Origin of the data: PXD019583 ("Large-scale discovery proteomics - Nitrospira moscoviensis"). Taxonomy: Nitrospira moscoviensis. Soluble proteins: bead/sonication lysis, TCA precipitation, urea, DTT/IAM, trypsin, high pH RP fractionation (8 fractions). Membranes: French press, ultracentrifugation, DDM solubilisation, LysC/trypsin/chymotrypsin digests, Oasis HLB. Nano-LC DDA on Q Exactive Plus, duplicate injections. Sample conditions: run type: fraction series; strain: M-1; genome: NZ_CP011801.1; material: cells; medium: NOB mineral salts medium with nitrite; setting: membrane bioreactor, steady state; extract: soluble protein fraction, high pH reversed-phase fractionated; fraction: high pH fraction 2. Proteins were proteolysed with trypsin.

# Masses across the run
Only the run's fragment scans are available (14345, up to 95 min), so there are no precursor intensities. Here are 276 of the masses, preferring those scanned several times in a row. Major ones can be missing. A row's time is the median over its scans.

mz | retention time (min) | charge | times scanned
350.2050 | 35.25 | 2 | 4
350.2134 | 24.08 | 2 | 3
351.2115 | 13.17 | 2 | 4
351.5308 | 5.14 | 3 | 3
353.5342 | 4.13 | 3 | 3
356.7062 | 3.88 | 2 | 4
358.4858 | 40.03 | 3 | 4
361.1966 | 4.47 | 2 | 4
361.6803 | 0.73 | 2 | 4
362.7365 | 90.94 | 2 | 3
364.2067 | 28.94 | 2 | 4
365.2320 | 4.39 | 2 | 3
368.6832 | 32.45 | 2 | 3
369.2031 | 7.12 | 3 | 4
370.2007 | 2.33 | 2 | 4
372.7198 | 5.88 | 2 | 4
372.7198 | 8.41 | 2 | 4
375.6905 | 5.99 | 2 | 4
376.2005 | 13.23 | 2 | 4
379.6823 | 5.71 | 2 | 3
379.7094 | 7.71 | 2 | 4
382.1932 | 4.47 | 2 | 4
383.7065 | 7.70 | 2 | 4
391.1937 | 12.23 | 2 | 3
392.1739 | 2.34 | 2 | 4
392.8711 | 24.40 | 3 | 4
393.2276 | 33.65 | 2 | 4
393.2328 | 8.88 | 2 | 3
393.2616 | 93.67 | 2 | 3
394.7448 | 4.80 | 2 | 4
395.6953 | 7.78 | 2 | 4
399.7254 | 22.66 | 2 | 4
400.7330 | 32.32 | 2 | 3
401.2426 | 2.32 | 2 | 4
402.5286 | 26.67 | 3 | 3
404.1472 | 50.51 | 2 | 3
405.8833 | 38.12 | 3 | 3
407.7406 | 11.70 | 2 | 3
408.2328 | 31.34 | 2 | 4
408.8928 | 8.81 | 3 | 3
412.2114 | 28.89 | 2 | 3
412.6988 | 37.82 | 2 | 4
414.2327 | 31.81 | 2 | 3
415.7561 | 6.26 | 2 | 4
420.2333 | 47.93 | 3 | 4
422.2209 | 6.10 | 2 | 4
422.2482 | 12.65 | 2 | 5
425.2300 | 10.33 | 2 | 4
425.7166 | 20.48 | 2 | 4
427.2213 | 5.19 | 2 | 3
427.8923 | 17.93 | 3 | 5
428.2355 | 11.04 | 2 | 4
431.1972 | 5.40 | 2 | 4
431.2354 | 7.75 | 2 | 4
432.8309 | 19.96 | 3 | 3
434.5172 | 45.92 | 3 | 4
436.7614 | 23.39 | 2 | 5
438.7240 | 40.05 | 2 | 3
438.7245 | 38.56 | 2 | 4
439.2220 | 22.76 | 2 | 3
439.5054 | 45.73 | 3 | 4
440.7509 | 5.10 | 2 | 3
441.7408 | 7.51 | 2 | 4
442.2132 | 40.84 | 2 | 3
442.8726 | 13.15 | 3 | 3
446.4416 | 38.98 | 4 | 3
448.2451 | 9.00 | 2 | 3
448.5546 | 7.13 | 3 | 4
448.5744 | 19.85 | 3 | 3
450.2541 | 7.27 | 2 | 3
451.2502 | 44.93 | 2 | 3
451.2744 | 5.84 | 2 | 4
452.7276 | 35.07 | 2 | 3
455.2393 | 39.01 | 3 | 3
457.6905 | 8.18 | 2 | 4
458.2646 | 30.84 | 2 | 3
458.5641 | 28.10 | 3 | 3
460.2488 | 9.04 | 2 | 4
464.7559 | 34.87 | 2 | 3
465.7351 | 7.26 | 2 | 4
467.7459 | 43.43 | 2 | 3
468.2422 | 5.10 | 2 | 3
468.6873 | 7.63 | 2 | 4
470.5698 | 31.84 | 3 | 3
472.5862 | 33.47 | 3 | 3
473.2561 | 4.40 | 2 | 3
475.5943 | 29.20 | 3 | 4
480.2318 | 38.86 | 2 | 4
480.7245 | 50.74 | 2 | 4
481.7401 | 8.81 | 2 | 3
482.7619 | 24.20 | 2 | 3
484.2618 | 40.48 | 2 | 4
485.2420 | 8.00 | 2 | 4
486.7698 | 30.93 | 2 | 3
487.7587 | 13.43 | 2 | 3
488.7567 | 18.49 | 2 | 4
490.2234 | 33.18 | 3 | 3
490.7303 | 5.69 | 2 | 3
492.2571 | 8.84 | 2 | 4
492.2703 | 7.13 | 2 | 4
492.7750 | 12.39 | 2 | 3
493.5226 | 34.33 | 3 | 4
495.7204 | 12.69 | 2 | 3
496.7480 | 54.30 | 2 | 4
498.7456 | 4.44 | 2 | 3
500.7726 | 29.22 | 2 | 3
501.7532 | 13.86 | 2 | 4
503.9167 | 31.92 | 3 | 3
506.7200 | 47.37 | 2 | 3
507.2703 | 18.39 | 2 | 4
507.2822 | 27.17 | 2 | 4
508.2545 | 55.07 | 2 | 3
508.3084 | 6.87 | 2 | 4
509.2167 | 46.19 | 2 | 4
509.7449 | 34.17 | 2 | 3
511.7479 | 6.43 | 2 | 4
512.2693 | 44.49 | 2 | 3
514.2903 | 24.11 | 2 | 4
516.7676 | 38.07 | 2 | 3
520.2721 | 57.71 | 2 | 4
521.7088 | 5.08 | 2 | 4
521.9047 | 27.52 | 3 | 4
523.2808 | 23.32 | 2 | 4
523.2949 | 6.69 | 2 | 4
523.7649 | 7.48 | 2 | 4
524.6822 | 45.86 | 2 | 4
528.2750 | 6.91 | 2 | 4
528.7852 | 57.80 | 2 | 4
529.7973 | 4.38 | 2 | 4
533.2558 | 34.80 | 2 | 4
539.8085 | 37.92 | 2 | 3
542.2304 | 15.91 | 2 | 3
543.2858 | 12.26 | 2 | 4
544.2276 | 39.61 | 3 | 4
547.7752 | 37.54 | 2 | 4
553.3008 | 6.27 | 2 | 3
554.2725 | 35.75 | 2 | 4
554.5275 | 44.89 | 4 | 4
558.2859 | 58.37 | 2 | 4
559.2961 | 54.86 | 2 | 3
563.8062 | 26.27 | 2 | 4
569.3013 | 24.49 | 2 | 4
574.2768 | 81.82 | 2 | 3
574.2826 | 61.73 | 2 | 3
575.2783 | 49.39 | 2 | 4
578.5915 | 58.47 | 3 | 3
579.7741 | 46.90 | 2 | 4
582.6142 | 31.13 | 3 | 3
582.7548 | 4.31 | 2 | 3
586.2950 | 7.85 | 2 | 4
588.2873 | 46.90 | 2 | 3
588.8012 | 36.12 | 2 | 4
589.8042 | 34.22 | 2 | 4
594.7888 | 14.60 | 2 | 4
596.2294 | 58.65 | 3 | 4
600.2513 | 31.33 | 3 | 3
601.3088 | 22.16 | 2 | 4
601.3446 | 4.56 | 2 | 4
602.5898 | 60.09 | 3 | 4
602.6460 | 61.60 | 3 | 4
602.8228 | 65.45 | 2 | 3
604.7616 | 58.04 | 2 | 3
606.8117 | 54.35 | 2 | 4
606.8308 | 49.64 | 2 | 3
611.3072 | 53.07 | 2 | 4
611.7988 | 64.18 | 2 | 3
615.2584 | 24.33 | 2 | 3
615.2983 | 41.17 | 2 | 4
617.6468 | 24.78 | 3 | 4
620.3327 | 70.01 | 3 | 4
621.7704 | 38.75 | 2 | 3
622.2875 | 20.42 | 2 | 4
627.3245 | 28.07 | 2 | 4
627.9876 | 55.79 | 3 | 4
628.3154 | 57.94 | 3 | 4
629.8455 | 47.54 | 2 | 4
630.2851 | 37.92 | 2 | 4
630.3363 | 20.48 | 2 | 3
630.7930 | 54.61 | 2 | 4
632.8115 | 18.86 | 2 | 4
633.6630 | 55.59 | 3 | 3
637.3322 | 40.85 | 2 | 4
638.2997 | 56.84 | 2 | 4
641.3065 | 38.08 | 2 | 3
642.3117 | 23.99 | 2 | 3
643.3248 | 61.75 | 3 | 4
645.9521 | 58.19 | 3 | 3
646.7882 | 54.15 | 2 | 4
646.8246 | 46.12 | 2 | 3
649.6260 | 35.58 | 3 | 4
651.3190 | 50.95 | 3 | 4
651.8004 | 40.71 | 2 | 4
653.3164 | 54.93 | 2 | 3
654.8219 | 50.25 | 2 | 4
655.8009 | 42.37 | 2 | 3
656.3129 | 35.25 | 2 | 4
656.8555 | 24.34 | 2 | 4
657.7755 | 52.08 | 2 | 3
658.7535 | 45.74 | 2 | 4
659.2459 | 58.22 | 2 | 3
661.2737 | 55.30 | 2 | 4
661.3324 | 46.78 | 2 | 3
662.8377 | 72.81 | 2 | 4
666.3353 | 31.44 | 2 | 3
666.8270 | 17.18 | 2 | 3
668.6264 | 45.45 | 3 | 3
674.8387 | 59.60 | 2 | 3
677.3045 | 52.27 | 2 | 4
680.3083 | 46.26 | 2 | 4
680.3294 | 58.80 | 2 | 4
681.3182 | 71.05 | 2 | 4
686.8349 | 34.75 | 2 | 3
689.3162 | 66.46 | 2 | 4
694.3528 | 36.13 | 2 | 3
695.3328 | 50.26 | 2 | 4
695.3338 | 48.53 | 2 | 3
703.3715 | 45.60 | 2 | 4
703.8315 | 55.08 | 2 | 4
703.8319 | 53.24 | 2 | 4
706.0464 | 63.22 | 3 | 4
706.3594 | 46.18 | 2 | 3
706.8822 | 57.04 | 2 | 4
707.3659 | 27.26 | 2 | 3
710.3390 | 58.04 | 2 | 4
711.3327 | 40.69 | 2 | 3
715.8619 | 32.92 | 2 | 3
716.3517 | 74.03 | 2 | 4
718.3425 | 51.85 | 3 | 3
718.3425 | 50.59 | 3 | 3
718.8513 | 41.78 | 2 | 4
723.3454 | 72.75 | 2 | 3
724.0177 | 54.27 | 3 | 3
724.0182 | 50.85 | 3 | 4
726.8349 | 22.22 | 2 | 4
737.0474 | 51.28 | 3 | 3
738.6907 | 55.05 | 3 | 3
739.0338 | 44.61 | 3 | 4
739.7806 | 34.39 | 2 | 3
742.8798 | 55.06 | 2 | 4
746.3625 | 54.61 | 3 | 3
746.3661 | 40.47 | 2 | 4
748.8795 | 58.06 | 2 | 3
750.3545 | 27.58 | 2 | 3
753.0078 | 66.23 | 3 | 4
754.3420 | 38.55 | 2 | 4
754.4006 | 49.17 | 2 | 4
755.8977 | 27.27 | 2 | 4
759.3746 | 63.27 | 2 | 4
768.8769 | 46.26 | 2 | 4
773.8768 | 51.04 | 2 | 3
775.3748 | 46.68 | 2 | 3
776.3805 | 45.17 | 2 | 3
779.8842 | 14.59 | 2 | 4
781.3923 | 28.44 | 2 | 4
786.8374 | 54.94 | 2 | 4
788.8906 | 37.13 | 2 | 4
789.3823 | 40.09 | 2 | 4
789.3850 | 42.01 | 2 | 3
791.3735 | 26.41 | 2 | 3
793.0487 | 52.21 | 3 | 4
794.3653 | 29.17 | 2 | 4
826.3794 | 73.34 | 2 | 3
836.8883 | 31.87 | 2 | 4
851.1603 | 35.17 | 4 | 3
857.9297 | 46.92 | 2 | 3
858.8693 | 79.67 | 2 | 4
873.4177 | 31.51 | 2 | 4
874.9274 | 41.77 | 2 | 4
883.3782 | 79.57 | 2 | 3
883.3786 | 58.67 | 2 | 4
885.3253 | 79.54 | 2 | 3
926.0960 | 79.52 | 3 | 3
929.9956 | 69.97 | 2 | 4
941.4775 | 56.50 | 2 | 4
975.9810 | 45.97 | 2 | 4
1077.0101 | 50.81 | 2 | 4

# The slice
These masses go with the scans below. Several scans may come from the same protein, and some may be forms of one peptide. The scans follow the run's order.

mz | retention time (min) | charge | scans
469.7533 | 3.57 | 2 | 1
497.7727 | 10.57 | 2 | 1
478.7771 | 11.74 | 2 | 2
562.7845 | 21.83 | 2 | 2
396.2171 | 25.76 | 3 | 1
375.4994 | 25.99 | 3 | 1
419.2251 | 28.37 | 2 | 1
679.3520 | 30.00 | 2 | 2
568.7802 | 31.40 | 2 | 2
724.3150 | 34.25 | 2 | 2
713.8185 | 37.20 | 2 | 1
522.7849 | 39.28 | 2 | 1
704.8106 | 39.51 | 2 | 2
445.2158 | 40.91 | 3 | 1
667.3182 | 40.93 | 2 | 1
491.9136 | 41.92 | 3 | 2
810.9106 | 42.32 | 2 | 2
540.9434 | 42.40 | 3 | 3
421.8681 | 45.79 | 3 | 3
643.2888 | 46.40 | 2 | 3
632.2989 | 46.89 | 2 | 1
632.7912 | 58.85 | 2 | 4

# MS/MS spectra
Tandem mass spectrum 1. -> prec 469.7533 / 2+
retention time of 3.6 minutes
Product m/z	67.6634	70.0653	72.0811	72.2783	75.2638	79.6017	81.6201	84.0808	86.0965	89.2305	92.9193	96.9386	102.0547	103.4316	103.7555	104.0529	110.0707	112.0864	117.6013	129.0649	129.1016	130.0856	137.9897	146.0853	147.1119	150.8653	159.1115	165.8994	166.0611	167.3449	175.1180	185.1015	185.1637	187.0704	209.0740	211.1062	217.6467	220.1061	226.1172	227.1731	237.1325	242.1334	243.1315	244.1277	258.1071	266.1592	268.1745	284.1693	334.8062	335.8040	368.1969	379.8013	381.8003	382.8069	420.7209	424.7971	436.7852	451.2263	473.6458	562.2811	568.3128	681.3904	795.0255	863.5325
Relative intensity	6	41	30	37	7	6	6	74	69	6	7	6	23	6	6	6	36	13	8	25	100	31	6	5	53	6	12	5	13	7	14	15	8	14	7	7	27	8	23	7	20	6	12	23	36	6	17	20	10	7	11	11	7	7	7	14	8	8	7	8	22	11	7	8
Fragment assignments:
72.0811,immonium V
84.0808,immonium K-NH3
86.0965,immonium L/I
102.0547,immonium E
110.0707,immonium H
129.0649,b2
129.1016,y1-H2O
130.0856,y1-NH3
147.1119,y1
258.1071,b3
266.1592,y2-H2O
284.1693,y2
568.3128,y5
Proposed peptide: AGELVGQHK
Match confidence: confident
Protein: Putative NAD-dependent alcohol dehydrogenase (NITMOv2_1733, A0A0K2GB28)

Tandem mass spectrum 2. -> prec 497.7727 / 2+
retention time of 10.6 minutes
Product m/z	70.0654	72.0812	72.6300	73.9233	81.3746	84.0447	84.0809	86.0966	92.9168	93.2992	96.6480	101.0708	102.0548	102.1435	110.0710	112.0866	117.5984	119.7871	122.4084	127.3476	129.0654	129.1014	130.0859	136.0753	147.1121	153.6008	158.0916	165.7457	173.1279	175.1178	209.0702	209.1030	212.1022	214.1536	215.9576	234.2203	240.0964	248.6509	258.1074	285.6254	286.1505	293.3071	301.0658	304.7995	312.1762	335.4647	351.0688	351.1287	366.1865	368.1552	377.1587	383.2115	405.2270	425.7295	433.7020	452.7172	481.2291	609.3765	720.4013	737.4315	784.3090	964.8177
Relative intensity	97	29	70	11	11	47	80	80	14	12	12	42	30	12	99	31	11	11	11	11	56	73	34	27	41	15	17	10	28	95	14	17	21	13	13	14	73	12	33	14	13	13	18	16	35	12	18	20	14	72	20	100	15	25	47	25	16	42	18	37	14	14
Fragment assignments:
84.0447,immonium E-H2O
86.0966,immonium L/I
101.0708,immonium Q
102.0548,a1
110.0710,immonium H
112.0866,immonium R-NH3
158.0916,y1-NH3
175.1178,y1
240.0964,b2-H2O
248.6509,y4^2+
258.1074,b2
312.1762,y2
366.1865,y3-NH3
368.1552,b3-H2O
383.2115,y3
481.2291,b4-H2O
609.3765,y5
720.4013,y6-NH3
737.4315,y6
Proposed peptide: EQQLIAHR
Match confidence: confident
Protein: Glucose-1-phosphate cytidylyltransferase (rfbF, A0A0K2GFR5)

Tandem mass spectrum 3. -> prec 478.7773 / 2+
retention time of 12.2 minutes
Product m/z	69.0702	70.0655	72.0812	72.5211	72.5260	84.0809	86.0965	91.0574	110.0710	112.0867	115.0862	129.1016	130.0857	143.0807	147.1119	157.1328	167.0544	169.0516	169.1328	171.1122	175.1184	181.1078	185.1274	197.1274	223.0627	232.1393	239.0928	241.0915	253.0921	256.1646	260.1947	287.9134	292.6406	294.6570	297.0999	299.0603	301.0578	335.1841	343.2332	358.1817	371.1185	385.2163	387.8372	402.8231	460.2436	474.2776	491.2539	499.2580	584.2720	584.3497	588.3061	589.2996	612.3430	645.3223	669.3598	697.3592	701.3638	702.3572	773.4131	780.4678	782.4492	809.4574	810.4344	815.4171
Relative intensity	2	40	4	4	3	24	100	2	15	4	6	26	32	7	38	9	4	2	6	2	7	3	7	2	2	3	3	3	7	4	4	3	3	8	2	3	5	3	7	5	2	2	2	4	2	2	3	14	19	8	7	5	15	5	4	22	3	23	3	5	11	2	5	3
Fragment assignments:
70.0655,immonium P
84.0809,immonium K-NH3
86.0965,immonium L/I
112.0867,immonium R-NH3
129.1016,y1-H2O
130.0857,y1-NH3
147.1119,y1
260.1947,y2
292.6406,b5^2+
358.1817,b3
584.2720,b5
669.3598,a6
697.3592,b6
782.4492,a7
810.4344,b7
Proposed peptide: SNRPELIK
Match confidence: unlikely
Protein: Uncharacterized protein (NITMOv2_2214, A0A0K2GCE6), if the peptide is right
Probable second peptide in the scan: AALGGPGASTR [z=2] - b2 143.0807, y1 175.1184, b3 256.1646, y5 491.2539, y6 588.3061, y7 645.3223

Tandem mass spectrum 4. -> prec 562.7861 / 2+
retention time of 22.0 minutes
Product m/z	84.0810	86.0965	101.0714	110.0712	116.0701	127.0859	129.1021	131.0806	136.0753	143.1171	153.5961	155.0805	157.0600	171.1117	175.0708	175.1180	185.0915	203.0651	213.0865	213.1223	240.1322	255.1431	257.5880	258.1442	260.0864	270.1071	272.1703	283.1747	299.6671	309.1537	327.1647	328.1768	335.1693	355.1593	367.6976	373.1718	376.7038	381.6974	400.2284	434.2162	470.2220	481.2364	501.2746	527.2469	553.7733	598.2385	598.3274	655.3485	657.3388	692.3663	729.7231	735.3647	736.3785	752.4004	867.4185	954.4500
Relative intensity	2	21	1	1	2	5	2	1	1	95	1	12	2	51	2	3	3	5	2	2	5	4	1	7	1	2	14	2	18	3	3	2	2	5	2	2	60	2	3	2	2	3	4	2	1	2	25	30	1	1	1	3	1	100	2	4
Fragment assignments:
86.0965,immonium L/I
101.0714,immonium Q
127.0859,int. PG-CO
143.1171,a2
155.0805,int. PG
171.1117,b2
175.0708,int. SD-CO
175.1180,y1
185.0915,int. DP-CO
203.0651,int. SD
213.0865,int. DP
240.1322,b3-H2O
255.1431,y2-NH3
258.1442,b3
270.1071,int. DPG
272.1703,y2
299.6671,y5^2+
309.1537,int. PTQ-H2O
327.1647,int. PTQ
328.1768,y6^2+
355.1593,b4-H2O
367.6976,y7-H2O^2+
373.1718,b4
376.7038,y7^2+
400.2284,y3
434.2162,y8^2+
470.2220,b5
481.2364,int. PGPTQ
501.2746,y4
527.2469,b6
598.3274,y5
655.3485,y6
752.4004,y7
867.4185,y8
954.4500,y9
Proposed peptide: GLSDPGPTQPR
Match confidence: confident
Protein: Putative Nucleotidyl transferase (NITMOv2_3740, A0A0K2GGR4)

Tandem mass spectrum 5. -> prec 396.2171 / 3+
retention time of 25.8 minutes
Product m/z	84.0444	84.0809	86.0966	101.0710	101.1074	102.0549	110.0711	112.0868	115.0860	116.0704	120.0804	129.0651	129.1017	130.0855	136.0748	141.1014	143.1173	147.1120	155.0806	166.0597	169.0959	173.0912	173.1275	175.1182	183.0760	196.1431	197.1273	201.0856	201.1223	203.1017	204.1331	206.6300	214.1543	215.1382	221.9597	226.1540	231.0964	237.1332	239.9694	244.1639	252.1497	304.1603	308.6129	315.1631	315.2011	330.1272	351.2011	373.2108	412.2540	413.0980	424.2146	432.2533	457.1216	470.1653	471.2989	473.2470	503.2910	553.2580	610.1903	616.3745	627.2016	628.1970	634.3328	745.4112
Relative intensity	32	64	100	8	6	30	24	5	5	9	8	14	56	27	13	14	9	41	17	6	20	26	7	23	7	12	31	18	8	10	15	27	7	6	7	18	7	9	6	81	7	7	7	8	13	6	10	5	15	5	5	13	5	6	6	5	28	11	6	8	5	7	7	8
Fragment assignments:
84.0444,immonium E-H2O
84.0809,immonium K-NH3
86.0966,immonium L/I
101.0710,a1
101.1074,immonium K
102.0549,immonium E
112.0868,immonium R-NH3
175.1182,y1
214.1543,a2
252.1497,y4^2+
304.1603,y2
330.1272,int. AEE
373.2108,y6^2+
424.2146,b4-H2O
432.2533,y3
473.2470,y8^2+
503.2910,y4
553.2580,b5-H2O
616.3745,y5
745.4112,y6
Proposed peptide: QIAEEIAKER
Match confidence: confident
Protein: Light-independent protochlorophyllide reductase subunit B-like C-terminal domain-containing protein (NITMOv2_0362, A0A0K2G763)

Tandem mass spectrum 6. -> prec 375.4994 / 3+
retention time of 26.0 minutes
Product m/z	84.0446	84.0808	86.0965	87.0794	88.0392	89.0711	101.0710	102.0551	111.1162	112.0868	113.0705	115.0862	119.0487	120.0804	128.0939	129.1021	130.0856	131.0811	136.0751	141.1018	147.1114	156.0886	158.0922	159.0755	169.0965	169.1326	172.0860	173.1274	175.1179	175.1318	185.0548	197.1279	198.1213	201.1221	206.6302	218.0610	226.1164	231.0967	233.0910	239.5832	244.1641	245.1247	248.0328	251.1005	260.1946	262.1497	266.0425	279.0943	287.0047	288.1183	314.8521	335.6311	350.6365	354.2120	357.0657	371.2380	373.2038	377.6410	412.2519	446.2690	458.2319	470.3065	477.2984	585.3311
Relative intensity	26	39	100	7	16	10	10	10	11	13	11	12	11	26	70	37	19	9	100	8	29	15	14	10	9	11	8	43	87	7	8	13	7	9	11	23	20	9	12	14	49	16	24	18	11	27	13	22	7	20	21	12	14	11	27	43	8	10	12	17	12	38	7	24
Fragment assignments: nothing assigned
Proposed peptide: no peptide assigned

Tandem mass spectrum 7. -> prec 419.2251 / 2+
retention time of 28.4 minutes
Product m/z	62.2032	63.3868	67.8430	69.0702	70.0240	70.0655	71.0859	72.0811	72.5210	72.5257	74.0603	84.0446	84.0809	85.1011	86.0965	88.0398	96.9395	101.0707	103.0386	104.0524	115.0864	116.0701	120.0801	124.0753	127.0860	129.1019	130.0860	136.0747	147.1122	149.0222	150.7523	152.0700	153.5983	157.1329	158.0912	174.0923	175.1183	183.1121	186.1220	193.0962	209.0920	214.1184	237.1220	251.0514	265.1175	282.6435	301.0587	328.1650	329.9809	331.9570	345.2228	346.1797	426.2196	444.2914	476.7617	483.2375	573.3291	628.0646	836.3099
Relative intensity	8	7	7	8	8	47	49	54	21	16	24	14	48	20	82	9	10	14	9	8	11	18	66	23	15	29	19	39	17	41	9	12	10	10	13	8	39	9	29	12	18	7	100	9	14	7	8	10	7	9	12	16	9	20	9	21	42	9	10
Fragment assignments:
72.0811,immonium V
74.0603,a1
84.0446,immonium E-H2O
86.0965,immonium L/I
136.0747,immonium Y
158.0912,y1-NH3
175.1183,y1
237.1220,a2
265.1175,b2
345.2228,y3
444.2914,y4
573.3291,y5
Proposed peptide: TYEVGLR
Match confidence: probable
Protein: Putative TonB-dependent receptor (NITMOv2_0566, A0A0K2G8T2)

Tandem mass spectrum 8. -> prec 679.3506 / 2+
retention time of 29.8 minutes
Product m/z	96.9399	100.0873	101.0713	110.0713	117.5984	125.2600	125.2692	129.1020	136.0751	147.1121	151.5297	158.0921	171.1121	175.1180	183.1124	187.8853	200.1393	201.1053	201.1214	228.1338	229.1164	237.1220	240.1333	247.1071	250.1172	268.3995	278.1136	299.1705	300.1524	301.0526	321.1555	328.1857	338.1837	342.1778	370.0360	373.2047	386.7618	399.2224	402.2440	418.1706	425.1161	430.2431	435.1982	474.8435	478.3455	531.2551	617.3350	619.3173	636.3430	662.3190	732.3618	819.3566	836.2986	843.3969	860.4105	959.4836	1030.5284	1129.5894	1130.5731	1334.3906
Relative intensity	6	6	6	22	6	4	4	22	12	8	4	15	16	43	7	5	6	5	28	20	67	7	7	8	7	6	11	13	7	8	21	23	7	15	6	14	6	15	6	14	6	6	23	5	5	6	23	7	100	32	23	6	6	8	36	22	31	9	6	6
Fragment assignments:
101.0713,immonium Q
158.0921,y1-NH3
175.1180,y1
201.1214,a2
229.1164,b2
299.1705,int. AVQ
300.1524,int. EVA
328.1857,b3
399.2224,b4
402.2440,y3
617.3350,y5
732.3618,y6
843.3969,y7-NH3
860.4105,y7
959.4836,y8
1030.5284,y9
1129.5894,y10
Proposed peptide: VEVAVQDSQVQR
Match confidence: confident
Protein: Nitrogen regulatory protein PII (glnB, A0A0K2G9Q0)

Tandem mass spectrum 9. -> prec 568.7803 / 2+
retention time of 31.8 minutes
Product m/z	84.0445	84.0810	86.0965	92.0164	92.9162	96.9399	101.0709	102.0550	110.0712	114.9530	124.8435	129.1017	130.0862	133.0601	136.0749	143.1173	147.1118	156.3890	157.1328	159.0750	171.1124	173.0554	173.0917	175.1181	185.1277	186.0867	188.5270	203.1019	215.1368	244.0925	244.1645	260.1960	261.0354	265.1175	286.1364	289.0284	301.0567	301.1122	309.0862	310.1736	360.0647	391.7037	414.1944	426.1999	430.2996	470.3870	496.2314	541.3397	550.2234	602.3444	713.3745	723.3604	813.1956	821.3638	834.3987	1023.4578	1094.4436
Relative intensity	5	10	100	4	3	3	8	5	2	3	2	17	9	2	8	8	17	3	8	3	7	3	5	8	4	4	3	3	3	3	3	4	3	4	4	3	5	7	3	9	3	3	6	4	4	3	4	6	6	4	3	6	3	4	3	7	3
Fragment assignments:
84.0445,immonium Q-NH3
84.0810,immonium K-NH3
86.0965,immonium L/I
101.0709,immonium Q
129.1017,y1-H2O
130.0862,y1-NH3
136.0749,immonium Y
143.1173,a2
147.1118,y1
171.1124,b2
173.0554,int. GD
186.0867,int. NA
244.0925,int. DQ
286.1364,b3
301.1122,int. GDQ
310.1736,y2
414.1944,b4
496.2314,y4
723.3604,y6
834.3987,y7-NH3
1023.4578,y9
Proposed peptide: IGDQINADYK
Match confidence: confident
Protein: Metanogen output domain-containing protein (NITMOv2_2681, A0A0K2GDR8)

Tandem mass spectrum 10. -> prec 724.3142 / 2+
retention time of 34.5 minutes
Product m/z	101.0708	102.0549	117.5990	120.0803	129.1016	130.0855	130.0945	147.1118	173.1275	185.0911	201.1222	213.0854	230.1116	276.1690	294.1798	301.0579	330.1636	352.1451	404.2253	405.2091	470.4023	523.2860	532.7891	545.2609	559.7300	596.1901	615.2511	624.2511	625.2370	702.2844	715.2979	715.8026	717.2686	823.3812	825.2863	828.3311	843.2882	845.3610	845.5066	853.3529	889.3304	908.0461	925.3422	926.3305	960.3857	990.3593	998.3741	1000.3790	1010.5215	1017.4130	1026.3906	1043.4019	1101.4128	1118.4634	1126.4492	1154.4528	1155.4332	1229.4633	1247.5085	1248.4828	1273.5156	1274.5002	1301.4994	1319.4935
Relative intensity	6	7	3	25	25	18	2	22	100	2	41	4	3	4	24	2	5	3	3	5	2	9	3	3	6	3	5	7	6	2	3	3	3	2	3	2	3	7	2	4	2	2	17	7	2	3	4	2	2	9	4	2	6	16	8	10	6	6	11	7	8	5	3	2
Fragment assignments:
101.0708,immonium Q
102.0549,immonium E
120.0803,immonium F
129.1016,y1-H2O
130.0855,y1-NH3
147.1118,y1
173.1275,a2
201.1222,b2
230.1116,int. TQ
276.1690,y2-H2O
294.1798,y2
330.1636,b3
404.2253,y3-H2O
405.2091,y3-NH3
523.2860,y4
559.7300,y10^2+
615.2511,y11-H2O^2+
624.2511,y11^2+
625.2370,b6
715.2979,precursor-H2O^2+
715.8026,precursor-NH3^2+
823.3812,y7
925.3422,b9
960.3857,y8
1000.3790,y9-NH3
1017.4130,y9
1026.3906,b10
1118.4634,y10
1126.4492,a11
1154.4528,b11
1247.5085,y11
1273.5156,a12
1301.4994,b12
Proposed peptide: SLETGDANDTQFK and a sodium ion in place of a proton (+21.982 Da), position not fixed by the fragments
Match confidence: probable
Protein: Putative Nitrite oxidoreductase, membrane subunit (NITMOv2_3624, A0A0K2GGE5)

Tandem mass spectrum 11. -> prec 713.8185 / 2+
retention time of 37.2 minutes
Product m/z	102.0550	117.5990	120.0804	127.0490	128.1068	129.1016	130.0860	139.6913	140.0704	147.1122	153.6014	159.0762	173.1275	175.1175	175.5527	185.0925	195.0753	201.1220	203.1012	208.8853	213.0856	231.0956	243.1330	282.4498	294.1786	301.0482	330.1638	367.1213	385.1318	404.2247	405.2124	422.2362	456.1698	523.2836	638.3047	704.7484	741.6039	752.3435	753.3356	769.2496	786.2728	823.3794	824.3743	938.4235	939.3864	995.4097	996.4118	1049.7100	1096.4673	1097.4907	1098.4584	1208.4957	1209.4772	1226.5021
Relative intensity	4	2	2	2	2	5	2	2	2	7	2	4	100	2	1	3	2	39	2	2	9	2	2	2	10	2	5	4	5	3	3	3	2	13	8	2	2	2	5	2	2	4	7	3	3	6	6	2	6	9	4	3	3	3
Relative to scan 10, this peptide measures about 20.99 Da lighter. Recurring here: scan 10's b2, b3, y1, y2 and y4. Moved by the same mass: that scan's y8 to 939.3864, y9 to 996.4118, y11 to 1226.5021.
Fragment assignments:
102.0550,immonium E
120.0804,immonium F
129.1016,y1-H2O
130.0860,y1-NH3
147.1122,y1
159.0762,int. TG
173.1275,a2
201.1220,b2
203.1012,int. ET-CO
213.0856,int. ET-H2O
231.0956,int. ET
243.1330,int. LE
294.1786,y2
330.1638,b3
404.2247,y3-H2O
405.2124,y3-NH3
422.2362,y3
523.2836,y4
638.3047,y5
753.3356,y6
824.3743,y7
939.3864,y8
996.4118,y9
1208.4957,y11-H2O
1209.4772,y11-NH3
1226.5021,y11
Proposed peptide: SLETGDAN(+0.98)DTQFK
Match confidence: confident
Protein: Putative Nitrite oxidoreductase, membrane subunit (NITMOv2_3624, A0A0K2GGE5)

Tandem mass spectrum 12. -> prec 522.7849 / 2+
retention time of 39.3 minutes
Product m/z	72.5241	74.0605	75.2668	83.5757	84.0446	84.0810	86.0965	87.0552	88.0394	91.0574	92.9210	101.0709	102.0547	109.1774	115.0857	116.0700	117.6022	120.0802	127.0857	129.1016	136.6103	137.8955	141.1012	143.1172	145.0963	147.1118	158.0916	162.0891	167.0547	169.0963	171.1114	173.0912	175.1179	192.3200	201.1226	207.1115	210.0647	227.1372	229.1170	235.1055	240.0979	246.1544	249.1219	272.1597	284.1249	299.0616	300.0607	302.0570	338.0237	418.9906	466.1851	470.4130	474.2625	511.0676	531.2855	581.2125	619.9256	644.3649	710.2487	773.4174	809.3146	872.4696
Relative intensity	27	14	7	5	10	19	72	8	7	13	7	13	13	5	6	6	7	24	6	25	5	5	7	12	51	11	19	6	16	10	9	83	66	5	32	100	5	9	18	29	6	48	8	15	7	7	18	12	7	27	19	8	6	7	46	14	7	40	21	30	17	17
Fragment assignments: nothing assigned
Proposed peptide: unidentified

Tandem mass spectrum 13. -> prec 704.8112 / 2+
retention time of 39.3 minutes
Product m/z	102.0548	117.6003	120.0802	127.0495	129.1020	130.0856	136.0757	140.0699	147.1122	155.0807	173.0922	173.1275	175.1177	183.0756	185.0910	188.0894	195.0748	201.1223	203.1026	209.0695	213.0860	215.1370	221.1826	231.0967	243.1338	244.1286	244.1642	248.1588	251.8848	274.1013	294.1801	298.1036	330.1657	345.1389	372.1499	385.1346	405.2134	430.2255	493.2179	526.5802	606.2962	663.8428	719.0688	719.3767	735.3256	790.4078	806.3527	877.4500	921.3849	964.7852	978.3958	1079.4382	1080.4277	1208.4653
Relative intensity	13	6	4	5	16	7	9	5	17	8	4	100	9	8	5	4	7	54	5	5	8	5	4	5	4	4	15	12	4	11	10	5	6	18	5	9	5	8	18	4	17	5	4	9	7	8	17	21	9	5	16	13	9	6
Fragment assignments:
102.0548,immonium E
120.0802,immonium F
129.1020,y1-H2O
130.0856,y1-NH3
147.1122,y1
173.1275,a2
201.1223,b2
274.1013,int. TGD
294.1801,y2
330.1657,b3
345.1389,int. DTQ
385.1346,int. AN(-17.03)DT
405.2134,y3-NH3
735.3256,y6
806.3527,y7
921.3849,y8
Proposed peptide: SLETGDAN(-17.03)DTQFK
Match confidence: possible
Close rivals: SLETGDANDTQ(-17.03)FK [unlikely]
Protein: Putative Nitrite oxidoreductase, membrane subunit (NITMOv2_3624, A0A0K2GGE5), if the peptide is right

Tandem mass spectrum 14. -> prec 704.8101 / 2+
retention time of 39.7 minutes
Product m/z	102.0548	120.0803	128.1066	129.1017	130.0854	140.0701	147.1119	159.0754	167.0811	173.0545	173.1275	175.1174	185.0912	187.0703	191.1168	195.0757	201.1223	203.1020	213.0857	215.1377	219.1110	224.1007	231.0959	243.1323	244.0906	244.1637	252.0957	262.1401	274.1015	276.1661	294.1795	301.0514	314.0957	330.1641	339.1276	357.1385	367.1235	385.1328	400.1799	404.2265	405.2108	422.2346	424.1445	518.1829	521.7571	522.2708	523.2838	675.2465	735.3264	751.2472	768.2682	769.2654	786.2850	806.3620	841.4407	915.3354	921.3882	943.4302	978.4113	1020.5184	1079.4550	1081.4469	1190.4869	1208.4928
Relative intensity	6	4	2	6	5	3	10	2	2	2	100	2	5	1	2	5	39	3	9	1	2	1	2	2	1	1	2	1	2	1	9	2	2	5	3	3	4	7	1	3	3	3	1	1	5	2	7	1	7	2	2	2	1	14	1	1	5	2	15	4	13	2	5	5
Against scan 11, this peptide measures about 18.02 Da lighter. Shared peaks include that scan's b2, b3, y1, y2, y3 and y4. Moved by the same mass: scan 11's y6 to 735.3264, y7 to 806.3620, y8 to 921.3882, y9 to 978.4113, y11 to 1208.4928.
Fragment assignments:
102.0548,immonium E
120.0803,immonium F
129.1017,y1-H2O
130.0854,y1-NH3
147.1119,y1
159.0754,int. TG
173.0545,int. GD
173.1275,a2
187.0703,int. DA
201.1223,b2
203.1020,int. ET-CO
213.0857,int. ET-H2O
215.1377,int. LE-CO
231.0959,int. ET
243.1323,int. LE
244.0906,int. GDA
274.1015,int. TGD
294.1795,y2
314.0957,int. N(-17.03)DT
330.1641,b3
385.1328,int. AN(-17.03)DT
404.2265,y3-H2O
405.2108,y3-NH3
422.2346,y3
523.2838,y4
735.3264,y6
806.3620,y7
921.3882,y8
978.4113,y9
1079.4550,y10
1190.4869,y11-H2O
1208.4928,y11
Proposed peptide: SLETGDAN(-17.03)DTQFK
Match confidence: likely
Protein: Putative Nitrite oxidoreductase, membrane subunit (NITMOv2_3624, A0A0K2GGE5), if the peptide is right

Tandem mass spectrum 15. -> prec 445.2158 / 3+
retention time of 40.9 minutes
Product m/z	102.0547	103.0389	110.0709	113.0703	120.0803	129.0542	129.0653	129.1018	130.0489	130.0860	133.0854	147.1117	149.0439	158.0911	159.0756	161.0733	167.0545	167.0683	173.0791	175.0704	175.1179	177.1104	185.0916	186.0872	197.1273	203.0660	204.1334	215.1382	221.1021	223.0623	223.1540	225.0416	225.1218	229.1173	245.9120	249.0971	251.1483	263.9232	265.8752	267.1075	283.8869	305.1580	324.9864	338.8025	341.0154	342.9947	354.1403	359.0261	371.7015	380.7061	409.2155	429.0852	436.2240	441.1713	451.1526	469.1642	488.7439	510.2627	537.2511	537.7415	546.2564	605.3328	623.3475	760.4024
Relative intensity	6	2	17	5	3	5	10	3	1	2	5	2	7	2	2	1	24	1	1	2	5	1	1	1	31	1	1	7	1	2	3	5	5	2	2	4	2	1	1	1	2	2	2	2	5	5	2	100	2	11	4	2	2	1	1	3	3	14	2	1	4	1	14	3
Fragment assignments:
102.0547,a1
110.0709,immonium H
120.0803,immonium F
158.0911,y1-NH3
175.1179,y1
215.1382,a2
225.1218,b2-H2O
305.1580,y2-NH3
354.1403,int. SEH
371.7015,y6-H2O^2+
380.7061,y6^2+
409.2155,y3
436.2240,y7-H2O^2+
469.1642,int. DSEH
488.7439,y8^2+
510.2627,y4
537.2511,y9-H2O^2+
537.7415,y9-NH3^2+
546.2564,y9^2+
605.3328,y5-H2O
623.3475,y5
760.4024,y6
Proposed peptide: EIDSEHLTSFR
Match confidence: confident
Protein: Light-independent protochlorophyllide reductase subunit B-like C-terminal domain-containing protein (NITMOv2_0362, A0A0K2G763)

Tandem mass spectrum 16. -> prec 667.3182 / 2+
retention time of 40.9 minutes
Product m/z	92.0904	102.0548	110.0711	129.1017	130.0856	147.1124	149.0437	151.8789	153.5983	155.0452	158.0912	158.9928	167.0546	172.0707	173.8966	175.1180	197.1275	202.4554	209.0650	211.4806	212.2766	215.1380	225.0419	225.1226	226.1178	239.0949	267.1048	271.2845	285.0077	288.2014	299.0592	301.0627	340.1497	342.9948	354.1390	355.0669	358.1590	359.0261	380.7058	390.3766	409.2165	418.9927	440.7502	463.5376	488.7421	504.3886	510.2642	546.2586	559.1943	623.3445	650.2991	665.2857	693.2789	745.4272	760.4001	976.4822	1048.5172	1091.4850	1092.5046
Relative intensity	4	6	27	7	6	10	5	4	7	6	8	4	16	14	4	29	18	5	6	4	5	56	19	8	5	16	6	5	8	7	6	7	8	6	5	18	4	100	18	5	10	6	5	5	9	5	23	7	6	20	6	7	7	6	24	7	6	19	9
The same neutral mass as scan 15, in a different charge state and at about the same time. The peaks in common include that scan's y1, y3, y4, y5, y6, y6^2+, y8^2+ and y9^2+.
Fragment assignments:
102.0548,a1
110.0711,immonium H
158.0912,y1-NH3
175.1180,y1
215.1380,a2
225.1226,b2-H2O
340.1497,b3-H2O
354.1390,int. SEH
358.1590,b3
380.7058,y6^2+
409.2165,y3
488.7421,y8^2+
510.2642,y4
546.2586,y9^2+
623.3445,y5
693.2789,b6-H2O
760.4001,y6
976.4822,y8
Proposed peptide: EIDSEHLTSFR
Match confidence: confident
Protein: Light-independent protochlorophyllide reductase subunit B-like C-terminal domain-containing protein (NITMOv2_0362, A0A0K2G763)

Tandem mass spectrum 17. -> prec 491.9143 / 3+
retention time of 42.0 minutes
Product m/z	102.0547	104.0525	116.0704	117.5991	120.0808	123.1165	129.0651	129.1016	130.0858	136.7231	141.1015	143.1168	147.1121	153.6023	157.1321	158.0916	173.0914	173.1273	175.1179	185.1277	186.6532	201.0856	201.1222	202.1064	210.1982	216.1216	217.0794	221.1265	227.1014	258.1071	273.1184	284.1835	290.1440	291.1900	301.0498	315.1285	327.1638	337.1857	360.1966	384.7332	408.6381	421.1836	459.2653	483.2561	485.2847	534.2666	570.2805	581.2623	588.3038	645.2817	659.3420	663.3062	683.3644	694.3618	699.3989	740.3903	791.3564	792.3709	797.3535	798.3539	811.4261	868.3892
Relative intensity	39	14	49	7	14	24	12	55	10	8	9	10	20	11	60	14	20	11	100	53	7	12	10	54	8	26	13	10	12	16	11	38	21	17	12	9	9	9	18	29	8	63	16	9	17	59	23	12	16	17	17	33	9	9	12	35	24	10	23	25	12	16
Fragment assignments:
102.0547,immonium E
104.0525,immonium M
158.0916,y1-NH3
175.1179,y1
258.1071,int. GAE
273.1184,y2-NH3
290.1440,y2
337.1857,b3-H2O
421.1836,y3
534.2666,y4
570.2805,b6
663.3062,y5
683.3644,b7
740.3903,b8
811.4261,b9
Proposed peptide: KPEGGTLGAELMDR
Match confidence: confident
Protein: Light-independent protochlorophyllide reductase subunit B-like C-terminal domain-containing protein (NITMOv2_0362, A0A0K2G763)

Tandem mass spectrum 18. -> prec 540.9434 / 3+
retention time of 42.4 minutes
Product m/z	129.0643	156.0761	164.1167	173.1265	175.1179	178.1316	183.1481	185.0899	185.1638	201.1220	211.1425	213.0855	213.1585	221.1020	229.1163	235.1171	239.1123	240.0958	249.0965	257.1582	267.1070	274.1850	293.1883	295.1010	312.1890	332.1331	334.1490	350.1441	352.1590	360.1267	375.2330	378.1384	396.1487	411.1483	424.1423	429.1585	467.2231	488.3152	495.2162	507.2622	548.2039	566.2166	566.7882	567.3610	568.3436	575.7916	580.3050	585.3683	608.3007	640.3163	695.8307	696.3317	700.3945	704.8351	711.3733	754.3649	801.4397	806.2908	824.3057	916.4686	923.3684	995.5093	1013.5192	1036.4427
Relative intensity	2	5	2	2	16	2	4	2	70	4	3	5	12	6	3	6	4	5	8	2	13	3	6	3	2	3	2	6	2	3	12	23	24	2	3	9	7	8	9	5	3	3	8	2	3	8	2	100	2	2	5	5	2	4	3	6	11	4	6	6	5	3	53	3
Fragment assignments:
173.1265,int. TV-CO
175.1179,y1
183.1481,int. PL-CO
185.0899,int. PD-CO
185.1638,a2
201.1220,int. TV
211.1425,int. PL
213.0855,int. PD
213.1585,b2
229.1163,int. VE
235.1171,int. HP
239.1123,int. EH-CO
249.0965,int. EH-H2O
257.1582,y2-NH3
267.1070,int. EH
274.1850,y2
293.1883,y5^2+
312.1890,int. PLT
350.1441,int. HPD
375.2330,y3
378.1384,int. EEH-H2O
396.1487,int. EEH
429.1585,int. PDTD
488.3152,y4
495.2162,int. VEEH
507.2622,y9^2+
566.7882,y10-H2O^2+
567.3610,y5-H2O
568.3436,y5-NH3
575.7916,y10^2+
580.3050,a5
585.3683,y5
608.3007,b5
640.3163,y11^2+
695.8307,y12-H2O^2+
696.3317,y12-H2O^2+ M+1
700.3945,y6
704.8351,y12^2+
754.3649,y13^2+
801.4397,y7
916.4686,y8
995.5093,y9-H2O
1013.5192,y9
1036.4427,b9
Proposed peptide: LVEEHPDTDPLTVR
Match confidence: confident
Protein: Iron-sulfur cluster assembly protein IscX (iscX, A0A0K2GIC7)

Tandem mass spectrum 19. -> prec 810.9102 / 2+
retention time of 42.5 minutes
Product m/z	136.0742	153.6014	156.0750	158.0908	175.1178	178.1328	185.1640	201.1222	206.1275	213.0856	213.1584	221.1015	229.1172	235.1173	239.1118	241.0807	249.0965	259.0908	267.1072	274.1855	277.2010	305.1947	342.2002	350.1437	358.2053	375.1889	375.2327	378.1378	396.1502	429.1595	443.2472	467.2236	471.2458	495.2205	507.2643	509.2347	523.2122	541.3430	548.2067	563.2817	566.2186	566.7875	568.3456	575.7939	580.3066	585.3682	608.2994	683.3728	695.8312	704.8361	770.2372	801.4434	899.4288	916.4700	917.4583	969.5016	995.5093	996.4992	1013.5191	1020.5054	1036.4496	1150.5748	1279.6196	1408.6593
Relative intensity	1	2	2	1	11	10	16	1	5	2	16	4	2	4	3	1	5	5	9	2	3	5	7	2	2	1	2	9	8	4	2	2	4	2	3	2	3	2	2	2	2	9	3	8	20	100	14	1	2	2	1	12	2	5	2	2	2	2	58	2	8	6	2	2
Same neutral mass as scan 18, in a different charge state and at about the same time. Recurring here: scan 18's y3, y5, y7, y8, y9, y9^2+, y10^2+ and y12^2+.
Fragment assignments:
158.0908,y1-NH3
175.1178,y1
185.1640,a2
201.1222,int. TV
213.0856,int. PD
213.1584,b2
229.1172,int. VE
235.1173,int. HP
239.1118,int. EH-CO
241.0807,int. EE-H2O
249.0965,int. EH-H2O
259.0908,int. EE
267.1072,int. EH
274.1855,y2
342.2002,b3
350.1437,int. HPD
358.2053,y3-NH3
375.2327,y3
378.1378,int. EEH-H2O
396.1502,int. EEH
429.1595,int. PDTD
443.2472,a4
471.2458,b4
495.2205,int. VEEH
507.2643,y9^2+
566.7875,y10-H2O^2+
568.3456,y5-NH3
575.7939,y10^2+
580.3066,a5
585.3682,y5
608.2994,b5
683.3728,y6-NH3
695.8312,y12-H2O^2+
704.8361,y12^2+
801.4434,y7
916.4700,y8
995.5093,y9-H2O
996.4992,y9-NH3
1013.5191,y9
1036.4496,b9
1150.5748,y10
1279.6196,y11
1408.6593,y12
Proposed peptide: LVEEHPDTDPLTVR
Match confidence: confident
Protein: Iron-sulfur cluster assembly protein IscX (iscX, A0A0K2GIC7)

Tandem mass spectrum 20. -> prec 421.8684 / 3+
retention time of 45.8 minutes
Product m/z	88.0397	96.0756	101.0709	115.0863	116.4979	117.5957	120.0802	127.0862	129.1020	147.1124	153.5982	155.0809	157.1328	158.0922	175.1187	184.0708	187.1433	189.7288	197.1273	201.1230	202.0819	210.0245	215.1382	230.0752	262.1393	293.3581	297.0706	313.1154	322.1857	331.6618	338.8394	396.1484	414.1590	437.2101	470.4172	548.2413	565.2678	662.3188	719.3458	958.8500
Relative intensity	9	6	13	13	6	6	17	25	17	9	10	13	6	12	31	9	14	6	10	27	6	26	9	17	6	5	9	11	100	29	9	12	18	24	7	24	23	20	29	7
Fragment assignments:
88.0397,immonium D
101.0709,immonium Q
120.0802,immonium F
127.0862,int. GP-CO
155.0809,int. GP
158.0922,y1-NH3
175.1187,y1
187.1433,int. TI-CO
197.1273,int. TI-H2O
202.0819,a2
215.1382,int. TI
230.0752,b2
313.1154,b3-H2O
322.1857,y2
331.6618,y5^2+
414.1590,b4-H2O
437.2101,y3
548.2413,y4-NH3
565.2678,y4
662.3188,y5
719.3458,y6
Proposed peptide: NDTTIGPQDFR
Match confidence: confident
Protein: Putative Nitrite oxidoreductase, membrane subunit (NITMOv2_3624, A0A0K2GGE5)

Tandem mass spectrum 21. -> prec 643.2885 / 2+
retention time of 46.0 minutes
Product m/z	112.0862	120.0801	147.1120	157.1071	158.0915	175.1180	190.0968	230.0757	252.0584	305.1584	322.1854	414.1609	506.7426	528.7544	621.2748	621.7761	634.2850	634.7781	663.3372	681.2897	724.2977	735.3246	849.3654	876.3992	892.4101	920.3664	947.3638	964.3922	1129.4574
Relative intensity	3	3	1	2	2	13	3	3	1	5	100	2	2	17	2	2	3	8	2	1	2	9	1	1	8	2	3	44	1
Fragment assignments: nothing assigned
Proposed peptide: unidentified

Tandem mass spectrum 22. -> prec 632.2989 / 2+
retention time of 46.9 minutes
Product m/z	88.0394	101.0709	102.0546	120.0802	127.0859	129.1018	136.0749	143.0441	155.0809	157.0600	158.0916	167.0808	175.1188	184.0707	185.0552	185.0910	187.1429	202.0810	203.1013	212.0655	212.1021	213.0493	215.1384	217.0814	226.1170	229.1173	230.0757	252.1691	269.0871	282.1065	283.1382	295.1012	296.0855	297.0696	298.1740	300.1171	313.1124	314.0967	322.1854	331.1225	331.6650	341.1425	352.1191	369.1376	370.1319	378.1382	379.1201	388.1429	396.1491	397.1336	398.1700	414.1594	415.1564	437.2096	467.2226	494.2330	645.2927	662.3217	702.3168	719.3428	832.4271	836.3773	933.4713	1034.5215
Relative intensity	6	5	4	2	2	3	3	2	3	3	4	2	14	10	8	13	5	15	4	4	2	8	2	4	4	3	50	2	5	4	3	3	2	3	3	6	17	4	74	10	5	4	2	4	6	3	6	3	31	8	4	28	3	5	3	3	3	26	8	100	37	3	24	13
Same neutral mass as scan 20, at another charge. The peaks in common include scan 20's b2, y1, y2, y3, y5, y5^2+ and y6.
Fragment assignments:
88.0394,immonium D
101.0709,immonium Q
120.0802,immonium F
127.0859,int. GP-CO
155.0809,int. GP
158.0916,y1-NH3
175.1188,y1
185.0910,int. TT-H2O
187.1429,int. TI-CO
202.0810,a2
203.1013,int. TT
212.0655,b2-H2O
213.0493,b2-NH3
215.1384,int. TI
217.0814,int. DT
226.1170,int. PQ
230.0757,b2
283.1382,int. GPQ
313.1124,b3-H2O
314.0967,b3-NH3
322.1854,y2
331.1225,b3
331.6650,y5^2+
341.1425,int. PQD
414.1594,b4-H2O
437.2096,y3
645.2927,y5-NH3
662.3217,y5
702.3168,y6-NH3
719.3428,y6
832.4271,y7
933.4713,y8
1034.5215,y9
Proposed peptide: NDTTIGPQDFR
Match confidence: confident
Protein: Putative Nitrite oxidoreductase, membrane subunit (NITMOv2_3624, A0A0K2GGE5)

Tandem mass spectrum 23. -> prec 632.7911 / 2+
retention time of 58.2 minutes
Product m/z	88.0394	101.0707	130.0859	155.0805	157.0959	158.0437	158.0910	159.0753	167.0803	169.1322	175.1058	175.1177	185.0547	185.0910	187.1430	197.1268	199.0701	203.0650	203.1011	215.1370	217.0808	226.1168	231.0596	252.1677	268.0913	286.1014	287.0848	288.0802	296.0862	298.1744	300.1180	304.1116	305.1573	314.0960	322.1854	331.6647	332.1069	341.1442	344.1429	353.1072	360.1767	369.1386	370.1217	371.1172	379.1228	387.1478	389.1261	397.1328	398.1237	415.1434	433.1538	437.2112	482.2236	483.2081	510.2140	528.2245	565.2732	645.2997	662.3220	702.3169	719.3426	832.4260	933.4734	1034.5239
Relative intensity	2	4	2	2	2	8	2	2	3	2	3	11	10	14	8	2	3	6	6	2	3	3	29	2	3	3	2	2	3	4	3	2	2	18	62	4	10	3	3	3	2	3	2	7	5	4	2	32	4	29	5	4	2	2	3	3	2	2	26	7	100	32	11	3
Against scan 20, this peptide measures about 0.98 Da heavier. The peaks in common include that scan's y1, y2, y3, y4, y5, y5^2+ and y6. Shifted by that mass: scan 20's b2 to 231.0596.
Fragment assignments:
88.0394,a1
101.0707,immonium Q
155.0805,int. GP
158.0910,y1-NH3
175.1058,int. TT-CO
175.1177,y1
185.0910,int. TT-H2O
187.1430,int. TI-CO
197.1268,int. TI-H2O
199.0701,int. DT-H2O
203.0650,a2
203.1011,int. TT
215.1370,int. TI
217.0808,int. DT
226.1168,int. PQ
231.0596,b2
304.1116,a3
305.1573,y2-NH3
314.0960,b3-H2O
322.1854,y2
331.6647,y5^2+
332.1069,b3
341.1442,int. PQD
360.1767,y6^2+
415.1434,b4-H2O
433.1538,b4
437.2112,y3
528.2245,b5-H2O
565.2732,y4
645.2997,y5-NH3
662.3220,y5
702.3169,y6-NH3
719.3426,y6
832.4260,y7
933.4734,y8
1034.5239,y9
Proposed peptide: N(+0.98)DTTIGPQDFR
Match confidence: confident
Protein: Putative Nitrite oxidoreductase, membrane subunit (NITMOv2_3624, A0A0K2GGE5)

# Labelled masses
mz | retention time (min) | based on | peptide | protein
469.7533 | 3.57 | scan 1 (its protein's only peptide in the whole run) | AGELVGQHK | Putative NAD-dependent alcohol dehydrogenase (A0A0K2GB28) (rests on one peptide)
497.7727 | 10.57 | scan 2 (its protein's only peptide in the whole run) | EQQLIAHR | rfbF (rests on one peptide)
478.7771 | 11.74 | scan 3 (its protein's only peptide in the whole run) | SNRPELIK (only a guess) | Uncharacterized protein (A0A0K2GCE6), if the peptide is right (rests on one peptide)
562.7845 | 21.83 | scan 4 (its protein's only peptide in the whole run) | GLSDPGPTQPR | Putative Nucleotidyl transferase (A0A0K2GGR4) (rests on one peptide)
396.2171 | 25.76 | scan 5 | QIAEEIAKER | Light-independent protochlorophyllide reductase subunit B-like C-terminal domain-containing protein (A0A0K2G763)
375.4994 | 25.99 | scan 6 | unknown | -
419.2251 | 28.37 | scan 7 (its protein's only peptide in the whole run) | TYEVGLR | Putative TonB-dependent receptor (A0A0K2G8T2) (rests on one peptide)
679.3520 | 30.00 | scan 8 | VEVAVQDSQVQR | glnB
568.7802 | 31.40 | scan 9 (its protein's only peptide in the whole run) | IGDQINADYK | Metanogen output domain-containing protein (A0A0K2GDR8) (rests on one peptide)
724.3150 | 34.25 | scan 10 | SLETGDANDTQFK, carrying a sodium ion in place of a proton (+21.982 Da) at an undetermined site | Putative Nitrite oxidoreductase, membrane subunit (A0A0K2GGE5)
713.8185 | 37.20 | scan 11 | SLETGDAN(+0.98)DTQFK | Putative Nitrite oxidoreductase, membrane subunit (A0A0K2GGE5)
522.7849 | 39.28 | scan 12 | unknown | -
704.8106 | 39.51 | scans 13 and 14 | SLETGDAN(-17.03)DTQFK (uncertain) | Putative Nitrite oxidoreductase, membrane subunit (A0A0K2GGE5), if the peptide is right
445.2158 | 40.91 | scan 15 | EIDSEHLTSFR | Light-independent protochlorophyllide reductase subunit B-like C-terminal domain-containing protein (A0A0K2G763)
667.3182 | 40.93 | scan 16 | EIDSEHLTSFR | Light-independent protochlorophyllide reductase subunit B-like C-terminal domain-containing protein (A0A0K2G763)
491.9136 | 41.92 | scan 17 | KPEGGTLGAELMDR | Light-independent protochlorophyllide reductase subunit B-like C-terminal domain-containing protein (A0A0K2G763)
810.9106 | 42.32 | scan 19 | LVEEHPDTDPLTVR | iscX
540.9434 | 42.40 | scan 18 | LVEEHPDTDPLTVR | iscX
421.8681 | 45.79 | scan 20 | NDTTIGPQDFR | Putative Nitrite oxidoreductase, membrane subunit (A0A0K2GGE5)
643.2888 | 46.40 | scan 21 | unknown | -
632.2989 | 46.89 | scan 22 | NDTTIGPQDFR | Putative Nitrite oxidoreductase, membrane subunit (A0A0K2GGE5)
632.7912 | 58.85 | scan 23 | N(+0.98)DTTIGPQDFR | Putative Nitrite oxidoreductase, membrane subunit (A0A0K2GGE5)

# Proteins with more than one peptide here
- Scans 5, 15, 16 and 17: 3 peptides of Light-independent protochlorophyllide reductase subunit B-like C-terminal domain-containing protein (NITMOv2_0362, A0A0K2G763). These scans cover residues 108-117, 241-251 and 309-322 of its 333 residues.
- Scans 10, 11, 20, 22 and 23: 2 peptides of Putative Nitrite oxidoreductase, membrane subunit (NITMOv2_3624, A0A0K2GGE5). These scans cover residues 110-120 and 271-283 of its 316 residues. Scans 13 and 14 may belong here too.